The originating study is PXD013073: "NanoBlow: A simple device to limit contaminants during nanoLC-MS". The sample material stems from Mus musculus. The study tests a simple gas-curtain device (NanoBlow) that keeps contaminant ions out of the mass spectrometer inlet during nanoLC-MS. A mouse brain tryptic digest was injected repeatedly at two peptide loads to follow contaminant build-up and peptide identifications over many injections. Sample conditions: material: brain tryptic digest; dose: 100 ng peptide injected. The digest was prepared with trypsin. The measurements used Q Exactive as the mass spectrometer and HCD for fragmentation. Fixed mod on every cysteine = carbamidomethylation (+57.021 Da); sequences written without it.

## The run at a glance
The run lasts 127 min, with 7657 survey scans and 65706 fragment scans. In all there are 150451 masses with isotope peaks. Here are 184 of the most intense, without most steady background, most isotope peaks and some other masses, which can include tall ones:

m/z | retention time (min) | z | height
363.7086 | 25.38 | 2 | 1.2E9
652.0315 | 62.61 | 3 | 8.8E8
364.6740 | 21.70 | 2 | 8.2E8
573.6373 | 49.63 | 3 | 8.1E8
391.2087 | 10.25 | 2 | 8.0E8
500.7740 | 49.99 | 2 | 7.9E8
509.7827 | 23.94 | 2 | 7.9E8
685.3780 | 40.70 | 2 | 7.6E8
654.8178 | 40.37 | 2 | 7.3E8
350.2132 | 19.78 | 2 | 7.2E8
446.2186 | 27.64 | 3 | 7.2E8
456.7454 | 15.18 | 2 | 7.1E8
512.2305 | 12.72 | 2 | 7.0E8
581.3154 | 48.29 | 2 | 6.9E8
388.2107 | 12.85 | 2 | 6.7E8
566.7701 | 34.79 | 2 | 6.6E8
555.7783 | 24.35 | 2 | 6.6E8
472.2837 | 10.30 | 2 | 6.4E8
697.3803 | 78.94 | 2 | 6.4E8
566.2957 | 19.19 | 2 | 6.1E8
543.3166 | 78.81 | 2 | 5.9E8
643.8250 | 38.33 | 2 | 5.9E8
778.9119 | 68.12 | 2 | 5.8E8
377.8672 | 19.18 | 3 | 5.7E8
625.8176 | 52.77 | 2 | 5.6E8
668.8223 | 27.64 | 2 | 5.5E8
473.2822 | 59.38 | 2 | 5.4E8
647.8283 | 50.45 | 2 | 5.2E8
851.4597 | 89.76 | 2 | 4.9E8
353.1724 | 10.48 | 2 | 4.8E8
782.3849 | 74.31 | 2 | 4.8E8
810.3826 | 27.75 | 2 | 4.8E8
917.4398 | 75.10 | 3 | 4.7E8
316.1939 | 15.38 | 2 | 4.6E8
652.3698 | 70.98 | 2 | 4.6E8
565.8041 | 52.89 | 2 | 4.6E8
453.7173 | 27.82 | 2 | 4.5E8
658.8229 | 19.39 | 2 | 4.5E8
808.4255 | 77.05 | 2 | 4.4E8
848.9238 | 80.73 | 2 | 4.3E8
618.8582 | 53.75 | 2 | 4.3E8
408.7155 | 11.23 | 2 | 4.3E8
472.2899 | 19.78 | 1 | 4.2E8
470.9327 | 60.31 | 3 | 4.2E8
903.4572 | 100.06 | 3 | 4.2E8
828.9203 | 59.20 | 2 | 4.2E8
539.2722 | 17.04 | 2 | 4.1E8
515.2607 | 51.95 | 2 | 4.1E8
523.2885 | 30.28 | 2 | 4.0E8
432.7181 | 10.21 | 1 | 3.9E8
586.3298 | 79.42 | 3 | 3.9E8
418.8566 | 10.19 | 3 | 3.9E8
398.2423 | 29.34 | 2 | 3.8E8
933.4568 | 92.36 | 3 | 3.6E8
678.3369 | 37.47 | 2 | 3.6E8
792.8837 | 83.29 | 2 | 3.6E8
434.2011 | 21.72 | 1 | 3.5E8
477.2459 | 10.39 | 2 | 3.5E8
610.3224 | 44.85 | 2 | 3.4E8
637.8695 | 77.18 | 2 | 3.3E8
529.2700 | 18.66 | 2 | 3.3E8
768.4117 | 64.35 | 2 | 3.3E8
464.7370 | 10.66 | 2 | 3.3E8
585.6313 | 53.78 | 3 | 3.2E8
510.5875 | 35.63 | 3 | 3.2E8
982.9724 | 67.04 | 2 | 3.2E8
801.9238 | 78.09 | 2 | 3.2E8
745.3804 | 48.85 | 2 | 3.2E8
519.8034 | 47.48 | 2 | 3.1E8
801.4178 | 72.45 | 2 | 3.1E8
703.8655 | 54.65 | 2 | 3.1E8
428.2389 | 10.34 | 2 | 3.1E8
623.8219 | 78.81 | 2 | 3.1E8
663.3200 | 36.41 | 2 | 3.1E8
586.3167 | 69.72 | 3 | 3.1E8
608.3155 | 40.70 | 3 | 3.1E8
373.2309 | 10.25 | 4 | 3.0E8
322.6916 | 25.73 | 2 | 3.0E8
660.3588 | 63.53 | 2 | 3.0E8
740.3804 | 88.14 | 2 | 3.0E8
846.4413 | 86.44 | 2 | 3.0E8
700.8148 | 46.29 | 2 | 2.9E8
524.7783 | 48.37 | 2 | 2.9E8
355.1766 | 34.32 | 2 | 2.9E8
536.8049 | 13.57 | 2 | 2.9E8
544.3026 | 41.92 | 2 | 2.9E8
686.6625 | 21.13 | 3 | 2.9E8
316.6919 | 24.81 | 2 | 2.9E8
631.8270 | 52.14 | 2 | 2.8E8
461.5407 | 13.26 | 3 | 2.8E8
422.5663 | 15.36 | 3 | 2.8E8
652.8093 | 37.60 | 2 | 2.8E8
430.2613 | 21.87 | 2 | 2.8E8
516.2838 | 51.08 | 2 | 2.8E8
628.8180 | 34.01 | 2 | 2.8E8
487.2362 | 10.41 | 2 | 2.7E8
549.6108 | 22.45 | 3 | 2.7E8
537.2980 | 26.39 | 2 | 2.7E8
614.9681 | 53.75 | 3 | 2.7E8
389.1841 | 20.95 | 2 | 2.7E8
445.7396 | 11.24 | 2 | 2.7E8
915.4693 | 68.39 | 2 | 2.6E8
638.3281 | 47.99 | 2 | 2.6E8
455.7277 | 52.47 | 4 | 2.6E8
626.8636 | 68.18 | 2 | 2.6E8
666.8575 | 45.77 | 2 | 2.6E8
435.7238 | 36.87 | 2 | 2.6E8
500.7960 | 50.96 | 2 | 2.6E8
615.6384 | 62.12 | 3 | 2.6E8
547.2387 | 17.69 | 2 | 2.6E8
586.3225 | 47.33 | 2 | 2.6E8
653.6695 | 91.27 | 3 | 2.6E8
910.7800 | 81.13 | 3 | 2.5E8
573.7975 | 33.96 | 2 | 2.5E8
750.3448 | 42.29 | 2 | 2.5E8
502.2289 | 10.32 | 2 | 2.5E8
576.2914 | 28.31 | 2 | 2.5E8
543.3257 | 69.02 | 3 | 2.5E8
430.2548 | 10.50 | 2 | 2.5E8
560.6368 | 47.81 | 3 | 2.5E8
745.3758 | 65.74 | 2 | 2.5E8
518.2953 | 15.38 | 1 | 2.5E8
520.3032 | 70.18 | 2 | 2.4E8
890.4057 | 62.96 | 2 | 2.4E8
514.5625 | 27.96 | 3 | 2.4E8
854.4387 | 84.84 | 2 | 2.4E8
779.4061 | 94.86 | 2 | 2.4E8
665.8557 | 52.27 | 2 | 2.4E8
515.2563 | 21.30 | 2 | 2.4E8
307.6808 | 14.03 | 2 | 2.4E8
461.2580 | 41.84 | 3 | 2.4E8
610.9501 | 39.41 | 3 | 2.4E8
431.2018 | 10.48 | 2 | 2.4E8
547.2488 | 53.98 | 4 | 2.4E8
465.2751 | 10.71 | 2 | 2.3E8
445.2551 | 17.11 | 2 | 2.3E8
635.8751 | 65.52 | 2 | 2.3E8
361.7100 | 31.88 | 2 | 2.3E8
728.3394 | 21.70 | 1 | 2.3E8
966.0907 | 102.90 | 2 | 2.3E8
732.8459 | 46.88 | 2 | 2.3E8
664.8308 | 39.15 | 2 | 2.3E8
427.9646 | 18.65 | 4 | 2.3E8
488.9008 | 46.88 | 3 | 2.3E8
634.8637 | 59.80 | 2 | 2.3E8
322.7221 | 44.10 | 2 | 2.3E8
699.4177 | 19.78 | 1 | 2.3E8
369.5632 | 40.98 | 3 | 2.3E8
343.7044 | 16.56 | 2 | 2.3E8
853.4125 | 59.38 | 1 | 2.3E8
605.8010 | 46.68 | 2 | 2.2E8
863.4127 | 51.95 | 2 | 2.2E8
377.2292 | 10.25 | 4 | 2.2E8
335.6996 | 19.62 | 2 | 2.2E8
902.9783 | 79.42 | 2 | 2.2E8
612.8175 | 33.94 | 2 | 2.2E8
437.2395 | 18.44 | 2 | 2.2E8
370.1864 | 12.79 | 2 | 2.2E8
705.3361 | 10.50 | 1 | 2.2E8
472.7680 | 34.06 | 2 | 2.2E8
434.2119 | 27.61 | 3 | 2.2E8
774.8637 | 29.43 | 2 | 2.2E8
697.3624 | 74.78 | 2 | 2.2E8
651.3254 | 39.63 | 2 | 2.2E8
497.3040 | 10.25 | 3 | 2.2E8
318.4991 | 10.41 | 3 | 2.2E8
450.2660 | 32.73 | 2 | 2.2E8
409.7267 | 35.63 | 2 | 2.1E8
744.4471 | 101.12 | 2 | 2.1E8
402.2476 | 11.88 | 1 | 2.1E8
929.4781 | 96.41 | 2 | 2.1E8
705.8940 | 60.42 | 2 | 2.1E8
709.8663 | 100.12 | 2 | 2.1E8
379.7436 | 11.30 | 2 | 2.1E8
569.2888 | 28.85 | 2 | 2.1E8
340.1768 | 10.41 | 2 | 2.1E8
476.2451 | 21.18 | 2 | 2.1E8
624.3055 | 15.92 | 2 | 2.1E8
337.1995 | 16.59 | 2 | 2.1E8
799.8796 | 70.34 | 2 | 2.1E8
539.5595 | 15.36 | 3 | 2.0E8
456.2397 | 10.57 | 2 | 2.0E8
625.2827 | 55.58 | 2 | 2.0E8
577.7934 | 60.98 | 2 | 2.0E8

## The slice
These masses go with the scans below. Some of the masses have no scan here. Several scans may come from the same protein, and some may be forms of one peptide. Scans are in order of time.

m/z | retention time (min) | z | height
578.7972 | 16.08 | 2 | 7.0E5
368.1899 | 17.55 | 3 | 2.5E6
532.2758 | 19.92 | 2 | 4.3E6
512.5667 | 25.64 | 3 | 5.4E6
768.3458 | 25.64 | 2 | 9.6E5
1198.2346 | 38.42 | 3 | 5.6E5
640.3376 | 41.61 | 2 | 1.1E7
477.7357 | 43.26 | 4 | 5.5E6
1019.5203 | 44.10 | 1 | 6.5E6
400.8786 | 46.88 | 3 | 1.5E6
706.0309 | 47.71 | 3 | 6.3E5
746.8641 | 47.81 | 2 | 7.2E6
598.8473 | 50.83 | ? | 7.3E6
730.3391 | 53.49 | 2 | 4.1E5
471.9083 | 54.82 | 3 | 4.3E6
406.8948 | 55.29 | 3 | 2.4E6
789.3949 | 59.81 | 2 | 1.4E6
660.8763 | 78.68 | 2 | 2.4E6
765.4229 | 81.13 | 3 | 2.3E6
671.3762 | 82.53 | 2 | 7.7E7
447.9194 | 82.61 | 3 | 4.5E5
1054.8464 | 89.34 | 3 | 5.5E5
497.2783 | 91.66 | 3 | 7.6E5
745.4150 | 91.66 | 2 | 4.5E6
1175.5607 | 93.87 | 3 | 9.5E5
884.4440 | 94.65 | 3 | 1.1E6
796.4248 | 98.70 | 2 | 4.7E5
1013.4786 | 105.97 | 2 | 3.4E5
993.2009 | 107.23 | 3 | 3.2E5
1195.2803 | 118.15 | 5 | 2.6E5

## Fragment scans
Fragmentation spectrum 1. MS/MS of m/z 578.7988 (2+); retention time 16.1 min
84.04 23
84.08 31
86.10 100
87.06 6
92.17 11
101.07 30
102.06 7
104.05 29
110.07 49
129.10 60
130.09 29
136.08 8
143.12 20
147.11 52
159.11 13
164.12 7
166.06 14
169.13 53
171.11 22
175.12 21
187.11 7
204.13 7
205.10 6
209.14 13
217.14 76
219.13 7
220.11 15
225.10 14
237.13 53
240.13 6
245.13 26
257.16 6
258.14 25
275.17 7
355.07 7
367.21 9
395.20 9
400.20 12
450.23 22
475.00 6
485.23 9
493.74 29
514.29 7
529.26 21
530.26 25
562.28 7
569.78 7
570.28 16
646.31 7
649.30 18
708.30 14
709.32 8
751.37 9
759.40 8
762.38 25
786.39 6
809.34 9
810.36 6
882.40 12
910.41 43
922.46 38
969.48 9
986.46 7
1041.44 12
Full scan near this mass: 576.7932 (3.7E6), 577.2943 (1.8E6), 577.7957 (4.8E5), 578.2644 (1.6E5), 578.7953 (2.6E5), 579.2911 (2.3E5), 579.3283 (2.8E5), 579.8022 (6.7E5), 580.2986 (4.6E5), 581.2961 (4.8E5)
Peak assignments: 86.10 imm(L/I), 129.10 y1-H2O, 147.11 y1, 110.07 imm(H), 84.08 imm(K-NH3), 101.07 imm(Q), 130.09 y1-NH3, 493.74 y8++, 104.05 imm(M), 258.14 b3, 762.38 y6, 84.04 imm(E-H2O), 171.11 b2, 450.23 y7++, 529.26 y9++, 143.12 a2, 649.30 y5, 570.28 p-NH3++, 225.10 SH internal, 882.40 b8, 485.23 y8-NH3++, 395.20 b4, 367.21 a4, 751.37 b7, 275.17 y2, 102.06 imm(E), 986.46 y8, 240.13 b3-H2O, 257.16 y2-H2O, 87.06 imm(N)
Peptide: VASHINEMQK - near certain, 99%
Source protein: Rho guanine nucleotide exchange factor TIAM1 (Tiam1, Q60610) (or a close relative)

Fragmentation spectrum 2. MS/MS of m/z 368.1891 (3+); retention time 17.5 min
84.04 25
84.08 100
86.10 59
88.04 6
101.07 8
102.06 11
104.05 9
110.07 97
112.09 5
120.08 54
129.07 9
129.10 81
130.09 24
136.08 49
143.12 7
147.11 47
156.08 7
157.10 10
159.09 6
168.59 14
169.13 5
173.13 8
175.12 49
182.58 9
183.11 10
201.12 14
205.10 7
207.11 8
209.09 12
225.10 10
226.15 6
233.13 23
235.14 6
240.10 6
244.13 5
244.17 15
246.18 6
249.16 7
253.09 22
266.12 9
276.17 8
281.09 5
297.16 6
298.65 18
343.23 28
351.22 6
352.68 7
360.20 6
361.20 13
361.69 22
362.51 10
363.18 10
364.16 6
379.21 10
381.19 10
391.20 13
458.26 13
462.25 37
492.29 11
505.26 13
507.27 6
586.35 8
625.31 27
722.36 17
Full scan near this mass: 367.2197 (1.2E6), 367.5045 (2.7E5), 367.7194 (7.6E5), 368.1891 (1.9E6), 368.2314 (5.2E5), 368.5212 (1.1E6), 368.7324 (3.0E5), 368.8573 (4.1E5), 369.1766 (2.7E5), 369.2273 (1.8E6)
Peak assignments: 84.08 imm(K-NH3), 110.07 imm(H), 175.12 y1, 136.08 imm(Y), 462.25 y3, 625.31 y4, 361.69 y5++, 722.36 y5, 361.20 y2, 362.51 p-NH3+++, 381.19 b3, 363.18 b3-H2O, 182.58 b3-NH3++, 352.68 y5-H2O++, 364.16 b3-NH3, 159.09 imm(W), 88.04 imm(D), 112.09 imm(R-NH3), 244.13 b2
Peptide: KDHPYTWR - near certain, 99%
Source protein: Protein phosphatase methylesterase 1 (Ppme1, Q8BVQ5)

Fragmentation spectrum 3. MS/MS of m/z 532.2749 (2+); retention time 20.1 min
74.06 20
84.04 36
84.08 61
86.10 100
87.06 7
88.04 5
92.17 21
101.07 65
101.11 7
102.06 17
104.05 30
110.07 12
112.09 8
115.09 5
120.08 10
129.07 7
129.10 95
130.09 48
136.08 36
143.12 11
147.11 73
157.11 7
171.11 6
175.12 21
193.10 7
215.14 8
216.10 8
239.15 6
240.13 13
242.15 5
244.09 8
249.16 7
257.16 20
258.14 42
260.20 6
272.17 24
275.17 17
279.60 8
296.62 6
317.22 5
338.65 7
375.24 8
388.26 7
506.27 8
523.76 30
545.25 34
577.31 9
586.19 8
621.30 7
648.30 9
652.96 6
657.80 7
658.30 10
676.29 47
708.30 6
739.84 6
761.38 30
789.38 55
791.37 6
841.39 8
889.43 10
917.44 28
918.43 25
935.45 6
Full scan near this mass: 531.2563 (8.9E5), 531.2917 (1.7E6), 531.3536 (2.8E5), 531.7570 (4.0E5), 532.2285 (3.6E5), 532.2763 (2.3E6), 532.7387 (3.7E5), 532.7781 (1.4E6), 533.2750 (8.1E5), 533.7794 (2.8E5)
Peak assignments: 86.10 imm(L/I), 129.10 y1-H2O, 147.11 y1, 101.07 imm(Q), 84.08 imm(K-NH3), 789.38 b6, 130.09 y1-NH3, 676.29 b5, 258.14 y2-NH3, 84.04 imm(E-H2O), 545.25 b4, 523.76 p-NH3++, 104.05 imm(M), 761.38 a6, 917.44 b7, 257.16 y2-H2O, 102.06 imm(E), 275.17 y2, 889.43 y7-H2O, 648.30 a5, 112.09 imm(R-NH3), 101.11 imm(K), 338.65 b5++, 388.26 y3, 242.15 LQ internal
Peptide: RMQEMLQK - near certain, 99%
Source protein: Septin-5 (Septin5, Q9Z2Q6)

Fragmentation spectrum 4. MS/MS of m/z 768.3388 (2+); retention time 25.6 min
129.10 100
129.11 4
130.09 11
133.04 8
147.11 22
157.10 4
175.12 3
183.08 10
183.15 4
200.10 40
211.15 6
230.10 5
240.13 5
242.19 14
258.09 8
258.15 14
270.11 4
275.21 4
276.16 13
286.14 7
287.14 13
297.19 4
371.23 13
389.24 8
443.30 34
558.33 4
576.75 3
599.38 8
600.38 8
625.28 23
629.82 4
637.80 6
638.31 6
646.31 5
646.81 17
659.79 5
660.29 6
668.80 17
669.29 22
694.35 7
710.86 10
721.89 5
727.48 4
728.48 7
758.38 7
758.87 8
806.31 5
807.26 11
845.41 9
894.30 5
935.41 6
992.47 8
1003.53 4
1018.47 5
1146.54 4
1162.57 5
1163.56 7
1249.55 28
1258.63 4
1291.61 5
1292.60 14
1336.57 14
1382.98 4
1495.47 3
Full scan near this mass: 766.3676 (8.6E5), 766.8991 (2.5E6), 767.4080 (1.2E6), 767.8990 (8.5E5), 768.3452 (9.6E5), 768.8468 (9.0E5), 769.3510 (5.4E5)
Peak assignments: 129.10 y1-H2O, 200.10 b2, 443.30 y4, 1249.55 y11, 625.28 y11++, 147.11 y1, 669.29 y12++ iso1, 668.80 y12++, 1336.57 y12, 287.14 b3, 130.09 y1-NH3, 183.08 b2-NH3, 133.04 imm(C(cam)), 992.47 y9, 660.29 y12-H2O++ iso1, 659.79 y12-H2O++, 558.33 y5, 275.21 y2, 297.19 PAK internal, 270.11 b3-NH3, 576.75 y10++
Peptide: AQSPCFGDDDPAKK - very likely, 90%
Source protein: Secernin-1 (Scrn1, Q9CZC8)

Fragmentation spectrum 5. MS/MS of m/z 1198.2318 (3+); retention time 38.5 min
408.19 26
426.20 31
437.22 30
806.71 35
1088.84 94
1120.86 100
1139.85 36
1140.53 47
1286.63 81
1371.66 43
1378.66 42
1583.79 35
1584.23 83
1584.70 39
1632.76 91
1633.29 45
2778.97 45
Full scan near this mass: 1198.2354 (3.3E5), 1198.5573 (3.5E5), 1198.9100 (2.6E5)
Peak assignments: 1632.76 y36++, 1584.23 y35++, 1378.66 y14, 426.20 b5, 408.19 b5-H2O
Peptide: SSGPPPPSGSSGSEAAAGAAAPASQHPATGTGAVQ[+0.9840]TEAM[+15.9949]K - toss-up, 45%
Source protein: Caprin-1 (Caprin1, Q60865), if the peptide is right

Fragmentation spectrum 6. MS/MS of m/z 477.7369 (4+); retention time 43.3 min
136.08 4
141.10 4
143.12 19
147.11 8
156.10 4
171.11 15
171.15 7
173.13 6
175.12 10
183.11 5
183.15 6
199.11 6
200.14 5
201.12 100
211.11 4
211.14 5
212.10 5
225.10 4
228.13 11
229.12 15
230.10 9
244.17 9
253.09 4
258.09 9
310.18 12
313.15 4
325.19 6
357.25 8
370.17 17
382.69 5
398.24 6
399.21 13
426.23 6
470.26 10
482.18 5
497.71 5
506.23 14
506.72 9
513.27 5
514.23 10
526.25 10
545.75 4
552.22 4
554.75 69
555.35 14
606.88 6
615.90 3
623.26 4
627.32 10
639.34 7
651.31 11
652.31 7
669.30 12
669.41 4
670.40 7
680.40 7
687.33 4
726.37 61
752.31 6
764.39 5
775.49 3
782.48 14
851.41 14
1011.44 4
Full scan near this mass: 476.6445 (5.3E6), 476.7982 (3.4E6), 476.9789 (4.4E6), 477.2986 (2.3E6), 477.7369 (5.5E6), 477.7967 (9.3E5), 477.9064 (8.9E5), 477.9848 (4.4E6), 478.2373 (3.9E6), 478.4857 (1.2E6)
Peak assignments: 554.75 y9++, 370.17 y9+++, 171.11 a2, 851.41 y7, 506.23 y8++, 399.21 y3, 627.32 y5, 175.12 y1, 514.23 y4, 426.23 b4, 398.24 a4, 199.11 b2, 325.19 PNL internal, 482.18 PCSH internal, 382.69 y6++, 764.39 y6, 513.27 b5, 497.71 y8-NH3++, 687.33 b7, 1011.44 y8, 545.75 y9-H2O++, 313.15 b3
Peptide: TPNLSSSLPCSHLDSHR - near certain, 99%
Source protein: Drebrin (Dbn1, Q9QXS6)

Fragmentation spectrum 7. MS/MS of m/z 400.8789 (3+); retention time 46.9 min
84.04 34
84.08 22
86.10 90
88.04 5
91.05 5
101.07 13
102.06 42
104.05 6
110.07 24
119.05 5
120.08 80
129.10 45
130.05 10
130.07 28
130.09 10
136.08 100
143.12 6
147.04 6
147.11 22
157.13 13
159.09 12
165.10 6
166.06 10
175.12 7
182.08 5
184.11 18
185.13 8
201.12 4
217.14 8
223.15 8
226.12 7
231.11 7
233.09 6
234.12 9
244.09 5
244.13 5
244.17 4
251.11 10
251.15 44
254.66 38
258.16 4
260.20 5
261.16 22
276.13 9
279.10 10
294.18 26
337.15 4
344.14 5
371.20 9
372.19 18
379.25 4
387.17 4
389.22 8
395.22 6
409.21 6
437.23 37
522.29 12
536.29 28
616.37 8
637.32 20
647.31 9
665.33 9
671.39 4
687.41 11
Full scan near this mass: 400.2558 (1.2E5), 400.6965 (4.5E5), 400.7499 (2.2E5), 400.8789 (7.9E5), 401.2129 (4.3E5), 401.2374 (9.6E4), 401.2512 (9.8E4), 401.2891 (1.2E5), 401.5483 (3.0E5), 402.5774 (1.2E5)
Peak assignments: 86.10 imm(L/I), 120.08 imm(F), 129.10 y1-H2O, 251.15 b2, 102.06 imm(E), 437.23 b3, 84.04 imm(E-H2O), 110.07 imm(H), 147.11 y1, 261.16 y2, 84.08 imm(K-NH3), 372.19 y3-NH3, 101.07 imm(Q), 159.09 imm(W), 130.09 y1-NH3, 647.31 y5-H2O, 371.20 y3-H2O, 223.15 a2, 389.22 y3, 244.13 y2-NH3
Peptide: LHWVEFQNK - near certain, 99%
Source protein: V-type proton ATPase 116 kDa subunit a 1 (Atp6v0a1, Q9Z1G4) (or a close relative)

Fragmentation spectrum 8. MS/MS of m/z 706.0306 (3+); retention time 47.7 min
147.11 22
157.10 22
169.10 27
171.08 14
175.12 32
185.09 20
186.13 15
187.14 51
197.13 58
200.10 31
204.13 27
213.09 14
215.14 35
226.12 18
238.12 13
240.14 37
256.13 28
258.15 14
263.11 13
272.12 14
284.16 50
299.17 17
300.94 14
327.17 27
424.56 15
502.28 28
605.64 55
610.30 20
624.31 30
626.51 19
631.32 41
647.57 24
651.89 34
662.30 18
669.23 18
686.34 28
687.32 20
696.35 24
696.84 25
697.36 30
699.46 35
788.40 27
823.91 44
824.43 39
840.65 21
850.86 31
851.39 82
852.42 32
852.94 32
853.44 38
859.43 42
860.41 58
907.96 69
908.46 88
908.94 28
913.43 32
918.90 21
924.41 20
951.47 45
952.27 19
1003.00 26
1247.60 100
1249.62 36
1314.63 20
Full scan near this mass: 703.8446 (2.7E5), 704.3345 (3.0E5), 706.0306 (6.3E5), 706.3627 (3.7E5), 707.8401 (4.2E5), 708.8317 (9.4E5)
Peak assignments: 1247.60 y12, 908.46 y18++ iso1, 907.96 y18++, 197.13 b2-H2O, 605.64 y18+++, 187.14 a2, 284.16 b3-H2O, 951.47 y19++, 823.91 y16++, 859.43 y17++, 631.32 y6, 240.14 PAA internal, 215.14 b2, 175.12 y1, 624.31 y12++, 256.13 SPA internal, 502.28 y5, 327.17 SPAA internal, 788.40 y15++, 272.12 AAE internal, 238.12 SPA-H2O internal
Peptide: LTSPAAAEKPDLAGYEAQGAR - near certain, 99%
Source protein: G-protein-signaling modulator 1 (Gpsm1, Q6IR34)

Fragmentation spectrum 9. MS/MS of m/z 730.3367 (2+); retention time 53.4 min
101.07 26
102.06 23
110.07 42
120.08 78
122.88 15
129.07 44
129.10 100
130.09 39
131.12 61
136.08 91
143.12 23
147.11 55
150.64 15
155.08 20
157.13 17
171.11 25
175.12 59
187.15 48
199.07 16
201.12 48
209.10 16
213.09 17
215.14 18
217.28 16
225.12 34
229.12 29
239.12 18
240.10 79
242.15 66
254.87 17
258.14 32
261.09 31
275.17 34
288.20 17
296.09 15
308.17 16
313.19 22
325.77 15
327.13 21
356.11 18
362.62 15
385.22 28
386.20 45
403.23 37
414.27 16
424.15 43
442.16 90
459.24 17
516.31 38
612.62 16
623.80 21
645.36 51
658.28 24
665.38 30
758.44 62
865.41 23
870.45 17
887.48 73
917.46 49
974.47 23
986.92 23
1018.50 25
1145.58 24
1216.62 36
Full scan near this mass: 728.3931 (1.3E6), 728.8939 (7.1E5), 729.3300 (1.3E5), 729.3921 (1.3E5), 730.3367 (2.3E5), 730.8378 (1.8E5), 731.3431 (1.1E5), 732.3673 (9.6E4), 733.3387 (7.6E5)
Peak assignments: 129.10 y1-H2O, 442.16 b4, 240.10 b2, 887.48 y7, 758.44 y6, 147.11 y1, 645.36 y5, 386.20 y3-NH3, 424.15 b4-H2O, 130.09 y1-NH3, 516.31 y4, 403.23 y3, 275.17 y2, 258.14 y2-NH3, 385.22 y3-H2O, 101.07 imm(Q), 102.06 imm(E), 327.13 b3, 870.45 y7-NH3
Peptide: [-17.0265]-QQSDMELEIQQK - very likely, 90%
Source protein: Isoleucine--tRNA ligase, mitochondrial (Iars2, Q8BIJ6)

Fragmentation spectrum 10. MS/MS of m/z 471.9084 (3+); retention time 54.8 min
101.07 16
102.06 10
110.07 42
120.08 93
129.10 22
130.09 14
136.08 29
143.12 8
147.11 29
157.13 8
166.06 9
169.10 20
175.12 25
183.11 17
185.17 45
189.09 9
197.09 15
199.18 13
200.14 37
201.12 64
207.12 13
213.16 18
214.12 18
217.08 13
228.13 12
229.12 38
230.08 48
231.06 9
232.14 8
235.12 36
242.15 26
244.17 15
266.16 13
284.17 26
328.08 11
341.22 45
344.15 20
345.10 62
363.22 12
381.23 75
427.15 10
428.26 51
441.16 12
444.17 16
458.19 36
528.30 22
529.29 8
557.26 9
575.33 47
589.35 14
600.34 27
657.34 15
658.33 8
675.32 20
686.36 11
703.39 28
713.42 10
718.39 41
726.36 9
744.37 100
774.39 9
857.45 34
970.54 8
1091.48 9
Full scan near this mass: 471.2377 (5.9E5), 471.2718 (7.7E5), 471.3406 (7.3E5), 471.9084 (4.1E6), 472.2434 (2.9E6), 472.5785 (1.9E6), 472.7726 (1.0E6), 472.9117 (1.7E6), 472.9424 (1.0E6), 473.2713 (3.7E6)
Peak assignments: 744.37 y6, 120.08 imm(F), 381.23 y3, 345.10 NDD internal, 110.07 imm(H), 458.19 NDDL internal, 857.45 y7, 147.11 y1, 284.17 y2, 129.10 y1-H2O, 344.15 DDL internal, 214.12 b2, 444.17 b4, 657.34 y5, 197.09 b2-NH3, 130.09 y1-NH3, 266.16 y2-H2O, 363.22 y3-H2O, 102.06 imm(E), 427.15 b4-NH3, 557.26 b5, 726.36 y6-H2O, 970.54 y8
Peptide: VNDDLISEFPHK - near certain, 99%
Source protein: Disks large homolog 3 (Dlg3, P70175)

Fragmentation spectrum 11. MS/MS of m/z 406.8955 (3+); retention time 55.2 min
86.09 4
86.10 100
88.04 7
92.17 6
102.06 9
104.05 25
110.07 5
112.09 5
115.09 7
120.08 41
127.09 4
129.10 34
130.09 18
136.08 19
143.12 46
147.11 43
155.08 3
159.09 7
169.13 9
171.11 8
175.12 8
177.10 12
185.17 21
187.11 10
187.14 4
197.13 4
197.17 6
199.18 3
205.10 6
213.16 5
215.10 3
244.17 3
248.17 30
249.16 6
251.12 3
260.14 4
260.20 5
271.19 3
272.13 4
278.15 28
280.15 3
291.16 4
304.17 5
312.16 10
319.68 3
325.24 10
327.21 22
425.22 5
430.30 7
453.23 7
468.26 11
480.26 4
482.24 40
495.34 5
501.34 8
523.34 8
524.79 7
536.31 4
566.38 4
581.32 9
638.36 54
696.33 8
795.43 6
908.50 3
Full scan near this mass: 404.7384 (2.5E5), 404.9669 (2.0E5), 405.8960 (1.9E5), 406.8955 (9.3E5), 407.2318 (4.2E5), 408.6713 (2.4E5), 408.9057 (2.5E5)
Peak assignments: 86.10 imm(L/I), 638.36 b6, 143.12 a2, 147.11 y1, 120.08 imm(F), 482.24 y4, 129.10 y1-H2O, 278.15 y2, 104.05 imm(M), 327.21 b3, 130.09 y1-NH3, 177.10 GF-CO internal, 468.26 RPVD internal, 312.16 PVD internal, 187.11 VD-CO internal, 581.32 y5, 169.13 PV-CO internal, 696.33 y6, 171.11 b2, 523.34 b5, 524.79 y9++, 88.04 imm(D), 205.10 GF internal, 495.34 a5, 112.09 imm(R-NH3), 425.22 y3, 304.17 VGF internal, 197.13 PV internal, 291.16 y5++, 272.13 DVG internal, 260.14 y2-H2O, 319.68 b6++, 215.10 VD internal
Peptide: GLRPVDVGFMK - near certain, 99%
Source protein: Septin-5 (Septin5, Q9Z2Q6)

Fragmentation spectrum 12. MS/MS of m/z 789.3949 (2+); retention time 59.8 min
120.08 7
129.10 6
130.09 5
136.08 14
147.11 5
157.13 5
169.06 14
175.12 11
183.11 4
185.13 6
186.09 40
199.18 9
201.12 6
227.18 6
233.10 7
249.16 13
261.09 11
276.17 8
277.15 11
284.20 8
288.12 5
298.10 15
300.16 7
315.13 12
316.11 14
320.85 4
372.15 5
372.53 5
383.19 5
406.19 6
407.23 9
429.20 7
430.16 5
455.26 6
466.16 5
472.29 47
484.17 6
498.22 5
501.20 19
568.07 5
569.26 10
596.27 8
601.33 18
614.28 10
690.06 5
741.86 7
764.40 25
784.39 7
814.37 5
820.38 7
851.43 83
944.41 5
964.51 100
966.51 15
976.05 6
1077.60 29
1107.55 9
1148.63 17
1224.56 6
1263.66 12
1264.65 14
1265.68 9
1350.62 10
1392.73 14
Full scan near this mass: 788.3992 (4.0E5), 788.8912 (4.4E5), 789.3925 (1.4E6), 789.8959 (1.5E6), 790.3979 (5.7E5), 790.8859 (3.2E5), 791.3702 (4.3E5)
Peak assignments: 964.51 y8, 851.43 y7, 472.29 y4, 186.09 b2, 1077.60 y9, 764.40 y6, 501.20 b5, 601.33 y5, 1148.63 y10, 298.10 b3-NH3, 169.06 b2-NH3, 136.08 imm(Y), 316.11 EDA internal, 1264.65 y11 iso1, 1263.66 y11, 315.13 b3, 175.12 y1, 614.28 b6, 199.18 IL-CO internal, 276.17 y2, 596.27 b6-H2O, 300.16 DAI internal, 429.20 EDAI internal, 227.18 IL internal, 455.26 y4-NH3, 484.17 b5-NH3, 185.13 AI internal, 201.12 LS internal, 430.16 b4, 157.13 AI-CO internal, 183.11 LS-H2O internal
Peptide: GQEDAILSYEPVTR - near certain, 99%
Source protein: Disks large homolog 3 (Dlg3, P70175)

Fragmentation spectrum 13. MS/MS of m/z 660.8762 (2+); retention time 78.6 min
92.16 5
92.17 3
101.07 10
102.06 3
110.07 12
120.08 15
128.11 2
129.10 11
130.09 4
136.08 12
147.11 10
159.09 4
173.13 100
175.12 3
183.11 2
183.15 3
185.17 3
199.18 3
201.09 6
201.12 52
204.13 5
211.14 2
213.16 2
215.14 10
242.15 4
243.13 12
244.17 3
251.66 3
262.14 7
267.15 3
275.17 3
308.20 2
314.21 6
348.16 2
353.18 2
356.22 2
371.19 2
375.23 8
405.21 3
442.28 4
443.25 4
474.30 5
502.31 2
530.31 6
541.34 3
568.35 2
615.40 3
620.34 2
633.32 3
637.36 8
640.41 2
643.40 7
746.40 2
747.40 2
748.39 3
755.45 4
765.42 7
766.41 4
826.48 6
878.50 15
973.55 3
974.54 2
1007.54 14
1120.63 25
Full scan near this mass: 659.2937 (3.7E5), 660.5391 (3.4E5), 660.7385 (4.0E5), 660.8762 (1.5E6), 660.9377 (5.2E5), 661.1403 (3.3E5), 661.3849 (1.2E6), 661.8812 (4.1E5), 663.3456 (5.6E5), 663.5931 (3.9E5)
Peak assignments: 173.13 a2, 201.12 b2, 1120.63 y9, 878.50 y7, 1007.54 y8, 243.13 LE internal, 136.08 imm(Y), 129.10 y1-H2O, 147.11 y1, 215.14 LE-CO internal, 101.07 imm(Q), 375.23 y3, 637.36 y5, 765.42 y6, 262.14 y2, 314.21 b3, 474.30 y4, 443.25 b4, 130.09 y1-NH3, 242.15 LQ internal, 748.39 y6-NH3, 102.06 imm(E), 185.17 VL-CO internal, 405.21 LQY internal, 356.22 LEL internal, 747.40 y6-H2O, 213.16 VL internal, 371.19 ELQ internal, 620.34 y5-NH3, 353.18 ELQ-H2O internal, 183.11 b2-H2O
Peptide: TVLELQYVLDK - near certain, 99%
Source protein: Caprin-1 (Caprin1, Q60865)

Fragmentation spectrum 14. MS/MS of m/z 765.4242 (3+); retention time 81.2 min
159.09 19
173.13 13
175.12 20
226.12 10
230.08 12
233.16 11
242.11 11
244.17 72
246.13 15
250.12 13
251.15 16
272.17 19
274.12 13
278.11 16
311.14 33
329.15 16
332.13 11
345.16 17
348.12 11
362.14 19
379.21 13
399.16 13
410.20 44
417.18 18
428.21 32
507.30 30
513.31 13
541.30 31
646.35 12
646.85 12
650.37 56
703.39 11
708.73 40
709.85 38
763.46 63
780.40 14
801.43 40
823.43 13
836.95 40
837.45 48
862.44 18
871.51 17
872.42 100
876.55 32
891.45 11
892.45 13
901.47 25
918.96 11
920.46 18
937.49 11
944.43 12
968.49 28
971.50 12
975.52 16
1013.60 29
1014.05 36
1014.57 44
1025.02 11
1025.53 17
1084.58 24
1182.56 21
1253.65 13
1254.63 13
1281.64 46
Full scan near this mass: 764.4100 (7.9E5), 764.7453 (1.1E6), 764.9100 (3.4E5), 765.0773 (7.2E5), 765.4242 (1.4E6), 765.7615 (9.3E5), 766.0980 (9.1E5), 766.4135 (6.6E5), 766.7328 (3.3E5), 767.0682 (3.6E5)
Peak assignments: 763.46 y6, 650.37 y5, 1281.64 b12, 708.73 y18+++, 709.85 b13++, 1014.05 y17++, 876.55 y7, 507.30 y8++, 1013.60 y8, 1182.56 b11, 175.12 y1, 159.09 imm(W), 272.17 y2, 345.16 SAW internal, 379.21 LHQ internal, 250.12 b3-H2O, 1253.65 a12, 513.31 y4, 891.45 b16++
Peptide: [+42.0106]-GAPPGYRPSAWVHLLHQLPR - very likely, 90%
Source protein: Protein tweety homolog 1 (Ttyh1, Q9D3A9)

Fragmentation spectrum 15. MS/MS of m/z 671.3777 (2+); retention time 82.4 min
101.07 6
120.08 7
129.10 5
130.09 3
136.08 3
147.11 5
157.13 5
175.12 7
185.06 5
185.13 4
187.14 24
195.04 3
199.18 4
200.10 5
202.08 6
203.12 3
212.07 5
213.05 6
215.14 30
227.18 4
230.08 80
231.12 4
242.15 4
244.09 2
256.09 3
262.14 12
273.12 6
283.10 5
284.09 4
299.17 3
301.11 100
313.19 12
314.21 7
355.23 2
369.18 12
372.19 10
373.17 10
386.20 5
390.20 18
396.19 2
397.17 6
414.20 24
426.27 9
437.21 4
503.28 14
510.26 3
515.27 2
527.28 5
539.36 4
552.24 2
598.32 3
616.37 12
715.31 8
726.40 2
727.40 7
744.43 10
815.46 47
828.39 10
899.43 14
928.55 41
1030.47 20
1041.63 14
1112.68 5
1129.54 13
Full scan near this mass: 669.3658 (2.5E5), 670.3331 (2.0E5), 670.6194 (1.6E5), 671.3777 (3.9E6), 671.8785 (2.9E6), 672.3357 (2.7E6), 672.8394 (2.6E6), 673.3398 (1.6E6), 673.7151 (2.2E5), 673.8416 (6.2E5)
Peak assignments: 301.11 b3, 230.08 b2, 815.46 y7, 928.55 y8, 414.20 b4, 390.20 y3, 503.28 y4, 1041.63 y9, 313.19 LAQ internal, 262.14 y2, 616.37 y5, 744.43 y6, 372.19 y3-H2O, 373.17 y3-NH3, 426.27 LLAQ internal, 727.40 y6-NH3, 397.17 b4-NH3, 213.05 b2-NH3, 273.12 a3, 202.08 a2, 101.07 imm(Q), 147.11 y1, 212.07 b2-H2O, 386.20 a4, 283.10 b3-H2O, 157.13 AL-CO internal, 527.28 b5, 129.10 y1-H2O, 200.10 AQ internal, 185.13 AL internal, 242.15 QL internal, 227.18 LL internal, 284.09 b3-NH3, 199.18 LL-CO internal, 299.17 NAL internal, 510.26 b5-NH3, 598.32 b6, 130.09 y1-NH3, 244.09 QD internal, 355.23 QLI internal, 396.19 b4-H2O
Peptide: DNALLAQLIQDK - near certain, 99%
Source protein: Syntaxin-binding protein 1 (Stxbp1, O08599)

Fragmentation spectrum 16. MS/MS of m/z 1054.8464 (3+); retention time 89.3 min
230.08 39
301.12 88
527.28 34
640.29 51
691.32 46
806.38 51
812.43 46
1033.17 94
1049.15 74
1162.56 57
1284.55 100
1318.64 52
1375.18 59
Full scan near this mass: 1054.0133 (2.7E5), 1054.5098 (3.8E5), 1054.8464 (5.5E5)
Peak assignments: 301.12 b3, 1049.15 p-NH3+++, 1375.18 y25++, 1162.56 y21++, 1318.64 y24++, 812.43 b15++, 230.08 b2, 527.28 b5
Peptide: DNALLAQLIQ[+0.9840]DKLDAYKADDPTM[+15.9949]GEGPDK - long shot, 35% or DNALLAQ[+0.9840]LIQDKLDAYKADDPTM[+15.9949]GEGPDK - long shot, 10%
The doubt is over which residue is modified.
Source protein: Syntaxin-binding protein 1 (Stxbp1, O08599), if the peptide is right

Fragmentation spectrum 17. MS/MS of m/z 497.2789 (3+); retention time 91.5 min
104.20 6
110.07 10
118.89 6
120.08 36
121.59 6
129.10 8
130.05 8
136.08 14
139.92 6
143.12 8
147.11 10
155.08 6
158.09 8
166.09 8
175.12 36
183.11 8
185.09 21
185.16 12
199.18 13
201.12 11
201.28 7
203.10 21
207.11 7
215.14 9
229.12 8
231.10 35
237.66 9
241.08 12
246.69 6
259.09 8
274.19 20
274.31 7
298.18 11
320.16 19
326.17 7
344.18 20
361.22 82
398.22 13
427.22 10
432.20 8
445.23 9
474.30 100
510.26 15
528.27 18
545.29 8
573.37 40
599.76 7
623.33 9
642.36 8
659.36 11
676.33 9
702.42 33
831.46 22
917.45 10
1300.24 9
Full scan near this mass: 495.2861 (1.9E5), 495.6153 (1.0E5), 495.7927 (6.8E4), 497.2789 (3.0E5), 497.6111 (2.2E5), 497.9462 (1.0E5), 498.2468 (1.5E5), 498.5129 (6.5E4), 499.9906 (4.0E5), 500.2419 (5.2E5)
Peak assignments: 474.30 y4, 361.22 y3, 573.37 y5, 175.12 y1, 231.10 b2, 702.42 y6, 831.46 y7, 203.10 a2, 344.18 b3, 274.19 y2, 528.27 b5-H2O, 241.08 EE-H2O internal, 201.12 LS internal, 659.36 b6, 917.45 b8, 427.22 b4-H2O, 215.14 LT internal, 237.66 y4++, 445.23 b4, 183.11 LS-H2O internal, 158.09 y1-NH3, 229.12 EV internal, 259.09 EE internal, 326.17 b3-H2O
Peptide: TELTTLEEVLSVR - near certain, 99%
Source protein: Protein tweety homolog 1 (Ttyh1, Q9D3A9)

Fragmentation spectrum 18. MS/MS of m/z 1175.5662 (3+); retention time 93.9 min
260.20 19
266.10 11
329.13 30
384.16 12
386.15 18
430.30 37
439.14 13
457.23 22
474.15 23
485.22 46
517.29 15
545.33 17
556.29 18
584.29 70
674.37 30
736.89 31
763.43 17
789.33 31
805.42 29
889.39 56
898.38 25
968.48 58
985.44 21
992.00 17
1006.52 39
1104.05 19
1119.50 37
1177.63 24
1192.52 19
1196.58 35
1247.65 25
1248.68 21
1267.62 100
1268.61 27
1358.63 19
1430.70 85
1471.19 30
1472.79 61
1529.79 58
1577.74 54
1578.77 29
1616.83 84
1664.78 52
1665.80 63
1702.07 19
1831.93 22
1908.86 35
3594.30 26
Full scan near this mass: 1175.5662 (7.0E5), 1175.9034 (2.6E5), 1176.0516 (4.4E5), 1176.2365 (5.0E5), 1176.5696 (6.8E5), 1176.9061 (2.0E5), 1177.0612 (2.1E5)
Peak assignments: 1616.83 y15, 584.29 b6, 1472.79 y13, 1529.79 y14, 889.39 b17-H2O++, 485.22 b5, 1006.52 y8, 1908.86 b18, 736.89 y13++, 789.33 b15-H2O++, 329.13 b3, 1471.19 y27++, 898.38 b17++, 1247.65 y11, 260.20 y2, 386.15 b4, 556.29 a6, 763.43 y6, 517.29 y4
Peptide: CPAGVVPACHNSEDTVTISGPQAAVNEFVEQLK - very likely, 90%
Source protein: Fatty acid synthase (Fasn, P19096)

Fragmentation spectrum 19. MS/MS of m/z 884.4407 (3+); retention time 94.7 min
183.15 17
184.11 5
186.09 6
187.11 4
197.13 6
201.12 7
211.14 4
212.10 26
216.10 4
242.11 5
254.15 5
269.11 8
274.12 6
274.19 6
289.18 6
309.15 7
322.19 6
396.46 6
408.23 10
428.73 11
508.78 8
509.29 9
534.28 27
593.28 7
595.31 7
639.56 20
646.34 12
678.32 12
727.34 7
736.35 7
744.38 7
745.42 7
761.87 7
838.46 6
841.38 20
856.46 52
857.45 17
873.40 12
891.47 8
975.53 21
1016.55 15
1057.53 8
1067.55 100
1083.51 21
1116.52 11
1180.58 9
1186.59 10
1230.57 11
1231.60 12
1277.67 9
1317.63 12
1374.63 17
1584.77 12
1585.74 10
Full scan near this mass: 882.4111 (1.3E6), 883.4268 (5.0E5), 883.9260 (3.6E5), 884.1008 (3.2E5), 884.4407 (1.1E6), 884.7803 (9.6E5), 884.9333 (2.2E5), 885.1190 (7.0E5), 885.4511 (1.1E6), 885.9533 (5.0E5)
Peak assignments: 1067.55 y9, 856.46 y7, 534.28 y9++, 212.10 PN internal, 1083.51 b9, 841.38 b7, 183.15 PL-CO internal, 1374.63 b12, 1584.77 b14, 1317.63 b11, 678.32 b6, 428.73 y7++, 1230.57 b10, 1180.58 b21-H2O++, 1277.67 y11, 309.15 PNP internal, 736.35 b13++, 727.34 b13-H2O++, 274.19 y2, 184.11 PN-CO internal, 242.11 SGP internal, 211.14 PL internal
Peptide: DSHPLQYLEFSGPIPNPEELNVR - very likely, 90%
Source protein: Disheveled-associated activator of morphogenesis 2 (Daam2, Q80U19)

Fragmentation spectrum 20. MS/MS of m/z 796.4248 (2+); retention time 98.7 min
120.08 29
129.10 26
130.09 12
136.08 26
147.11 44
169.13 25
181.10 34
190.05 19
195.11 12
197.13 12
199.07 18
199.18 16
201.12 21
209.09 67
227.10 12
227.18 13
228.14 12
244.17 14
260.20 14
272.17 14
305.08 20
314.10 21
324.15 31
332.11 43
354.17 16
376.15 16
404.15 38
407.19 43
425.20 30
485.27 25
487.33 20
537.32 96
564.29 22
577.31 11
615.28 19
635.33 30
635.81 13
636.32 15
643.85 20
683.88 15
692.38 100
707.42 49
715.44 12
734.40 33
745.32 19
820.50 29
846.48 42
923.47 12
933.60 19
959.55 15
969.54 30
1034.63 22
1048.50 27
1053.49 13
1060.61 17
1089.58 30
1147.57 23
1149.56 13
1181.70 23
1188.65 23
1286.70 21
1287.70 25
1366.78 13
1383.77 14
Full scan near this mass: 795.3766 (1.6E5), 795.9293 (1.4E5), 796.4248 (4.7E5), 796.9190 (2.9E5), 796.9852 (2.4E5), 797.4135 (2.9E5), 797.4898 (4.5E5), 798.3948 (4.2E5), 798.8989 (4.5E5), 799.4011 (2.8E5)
Peak assignments: 692.38 y12++, 209.09 b2, 147.11 y1, 846.48 y7, 181.10 a2, 324.15 PPE internal, 425.20 PPET internal, 129.10 y1-H2O, 1287.70 y11 iso1, 1286.70 y11, 487.33 y4, 643.85 y11++, 615.28 b6-H2O, 1060.61 y9, 683.88 y12-NH3++, 959.55 y8, 1383.77 y12, 260.20 y2, 130.09 y1-NH3, 715.44 y6
Peptide: [-17.0265]-QPPPETIMEVNLLK - near certain, 99%
Source protein: Disks large homolog 3 (Dlg3, P70175)

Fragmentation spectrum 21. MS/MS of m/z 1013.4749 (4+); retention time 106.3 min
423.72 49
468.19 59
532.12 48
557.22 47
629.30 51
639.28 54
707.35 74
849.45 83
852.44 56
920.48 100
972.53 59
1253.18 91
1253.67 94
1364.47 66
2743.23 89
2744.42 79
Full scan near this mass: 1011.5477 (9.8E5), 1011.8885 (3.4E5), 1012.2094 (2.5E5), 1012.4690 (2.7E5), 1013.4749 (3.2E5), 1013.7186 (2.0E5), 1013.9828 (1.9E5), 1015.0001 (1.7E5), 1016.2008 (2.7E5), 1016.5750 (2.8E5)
Peak assignments: 920.48 y8, 629.30 b11++
Peptide: EELMAAVRENNM[+15.9949]APYYEALCKSLDWQMDVDLLSK as its M+2 isotope - long shot, 30% or EELMAAVRENNMAPYYEALCKSLDW[+15.9949]QMDVDLLSK as its M+2 isotope - long shot, 10% or EELMAAVRENNM[+15.9949]APYYEALCKSLDWQ[+0.9840]MDVDLLSK as its M+1 isotope - long shot, 10% or SVTLPTHHETPEYQRGETLCSGFCLWREGDQMTK - long shot, 5%
Source protein: 26S proteasome non-ATPase regulatory subunit 6 (Psmd6, Q99JI4), if the peptide is right

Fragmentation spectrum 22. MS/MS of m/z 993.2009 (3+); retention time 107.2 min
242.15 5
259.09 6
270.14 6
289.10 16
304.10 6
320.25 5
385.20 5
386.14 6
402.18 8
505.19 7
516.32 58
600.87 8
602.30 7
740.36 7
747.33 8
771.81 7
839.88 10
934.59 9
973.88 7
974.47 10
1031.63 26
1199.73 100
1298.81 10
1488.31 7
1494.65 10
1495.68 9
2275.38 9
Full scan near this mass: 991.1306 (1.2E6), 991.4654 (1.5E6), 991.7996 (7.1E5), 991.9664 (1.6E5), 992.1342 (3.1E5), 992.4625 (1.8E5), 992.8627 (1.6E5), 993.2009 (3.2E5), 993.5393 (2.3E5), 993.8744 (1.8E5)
Peak assignments: 1199.73 y11, 516.32 y9++, 1031.63 y9, 289.10 CQ internal, 1298.81 y12, 934.59 y8, 402.18 LCQ internal, 505.19 b4, 242.15 QL internal
Peptide: LACCSLDGSISLCQLVPAPPTVLHVLR as its M+1 isotope - toss-up, 60%
Source protein: WD repeat-containing protein 13 (Wdr13, Q91V09), if the peptide is right

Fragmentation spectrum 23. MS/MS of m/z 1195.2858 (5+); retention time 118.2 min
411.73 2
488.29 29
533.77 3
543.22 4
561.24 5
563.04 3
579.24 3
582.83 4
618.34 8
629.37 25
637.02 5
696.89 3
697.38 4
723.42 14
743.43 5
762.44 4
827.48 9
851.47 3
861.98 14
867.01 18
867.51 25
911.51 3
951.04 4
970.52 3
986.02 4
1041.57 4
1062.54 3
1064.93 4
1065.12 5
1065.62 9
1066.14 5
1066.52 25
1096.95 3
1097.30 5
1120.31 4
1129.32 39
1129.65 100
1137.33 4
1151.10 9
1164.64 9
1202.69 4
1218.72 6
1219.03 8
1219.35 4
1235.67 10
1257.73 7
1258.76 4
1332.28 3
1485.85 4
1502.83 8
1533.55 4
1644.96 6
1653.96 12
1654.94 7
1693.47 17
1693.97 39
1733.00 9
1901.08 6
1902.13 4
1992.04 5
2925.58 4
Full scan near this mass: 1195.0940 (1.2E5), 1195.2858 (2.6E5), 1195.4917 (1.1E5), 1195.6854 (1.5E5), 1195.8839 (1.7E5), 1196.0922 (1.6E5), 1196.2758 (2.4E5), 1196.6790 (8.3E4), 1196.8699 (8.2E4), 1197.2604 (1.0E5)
Peak assignments: nothing assigned
Peptide: unassigned

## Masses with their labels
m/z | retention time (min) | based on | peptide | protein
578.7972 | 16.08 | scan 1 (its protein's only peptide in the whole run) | VASHINEMQK | Tiam1 (or a close relative) (rests on one peptide)
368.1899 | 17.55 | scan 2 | KDHPYTWR | Ppme1
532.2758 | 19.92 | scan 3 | RMQEMLQK | Septin5
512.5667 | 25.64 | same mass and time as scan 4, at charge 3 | AQSPCFGDDDPAKK | Scrn1
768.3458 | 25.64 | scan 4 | AQSPCFGDDDPAKK | Scrn1
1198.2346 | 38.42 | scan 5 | SSGPPPPSGSSGSEAAAGAAAPASQHPATGTGAVQ[+0.9840]TEAM[+15.9949]K (only a guess) | Caprin1, if the peptide is right
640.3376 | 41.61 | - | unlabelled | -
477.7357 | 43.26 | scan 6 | TPNLSSSLPCSHLDSHR | Dbn1
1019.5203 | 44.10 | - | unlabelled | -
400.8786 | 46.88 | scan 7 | LHWVEFQNK | Atp6v0a1 (or a close relative)
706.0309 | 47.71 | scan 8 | LTSPAAAEKPDLAGYEAQGAR | Gpsm1
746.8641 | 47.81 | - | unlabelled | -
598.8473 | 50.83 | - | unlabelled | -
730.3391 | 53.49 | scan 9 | [-17.0265]-QQSDMELEIQQK | Iars2
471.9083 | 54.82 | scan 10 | VNDDLISEFPHK | Dlg3
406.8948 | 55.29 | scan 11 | GLRPVDVGFMK | Septin5
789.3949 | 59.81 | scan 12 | GQEDAILSYEPVTR | Dlg3
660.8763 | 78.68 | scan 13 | TVLELQYVLDK | Caprin1
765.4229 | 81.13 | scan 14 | [+42.0106]-GAPPGYRPSAWVHLLHQLPR | Ttyh1
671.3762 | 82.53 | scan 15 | DNALLAQLIQDK | Stxbp1
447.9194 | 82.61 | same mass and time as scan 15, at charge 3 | DNALLAQLIQDK | Stxbp1
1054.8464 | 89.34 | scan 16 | DNALLAQLIQ[+0.9840]DKLDAYKADDPTM[+15.9949]GEGPDK (only a guess) | Stxbp1, if the peptide is right
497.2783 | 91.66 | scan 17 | TELTTLEEVLSVR | Ttyh1
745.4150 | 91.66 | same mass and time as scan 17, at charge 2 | TELTTLEEVLSVR | Ttyh1
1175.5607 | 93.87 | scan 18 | CPAGVVPACHNSEDTVTISGPQAAVNEFVEQLK | Fasn
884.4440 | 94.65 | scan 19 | DSHPLQYLEFSGPIPNPEELNVR | Daam2
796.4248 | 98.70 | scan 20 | [-17.0265]-QPPPETIMEVNLLK | Dlg3
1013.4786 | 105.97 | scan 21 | EELMAAVRENNM[+15.9949]APYYEALCKSLDWQMDVDLLSK as its M+2 isotope (only a guess) | Psmd6, if the peptide is right
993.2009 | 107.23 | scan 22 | LACCSLDGSISLCQLVPAPPTVLHVLR as its M+1 isotope (uncertain) | Wdr13, if the peptide is right
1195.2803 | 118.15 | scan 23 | unlabelled | -

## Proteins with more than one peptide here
- Scans 3 and 11: 2 peptides of Septin-5 (Septin5, Q9Z2Q6). These scans cover residues 166-176 and 354-361 of its 369 residues.
- Scans 10, 12 and 20: 3 peptides of Disks large homolog 3 (Dlg3, P70175). These scans cover residues 236-249, 640-653 and 672-683 of its 849 residues.
- Scans 14 and 17: 2 peptides of Protein tweety homolog 1 (Ttyh1, Q9D3A9). These scans cover residues 2-21 and 153-165 of its 450 residues.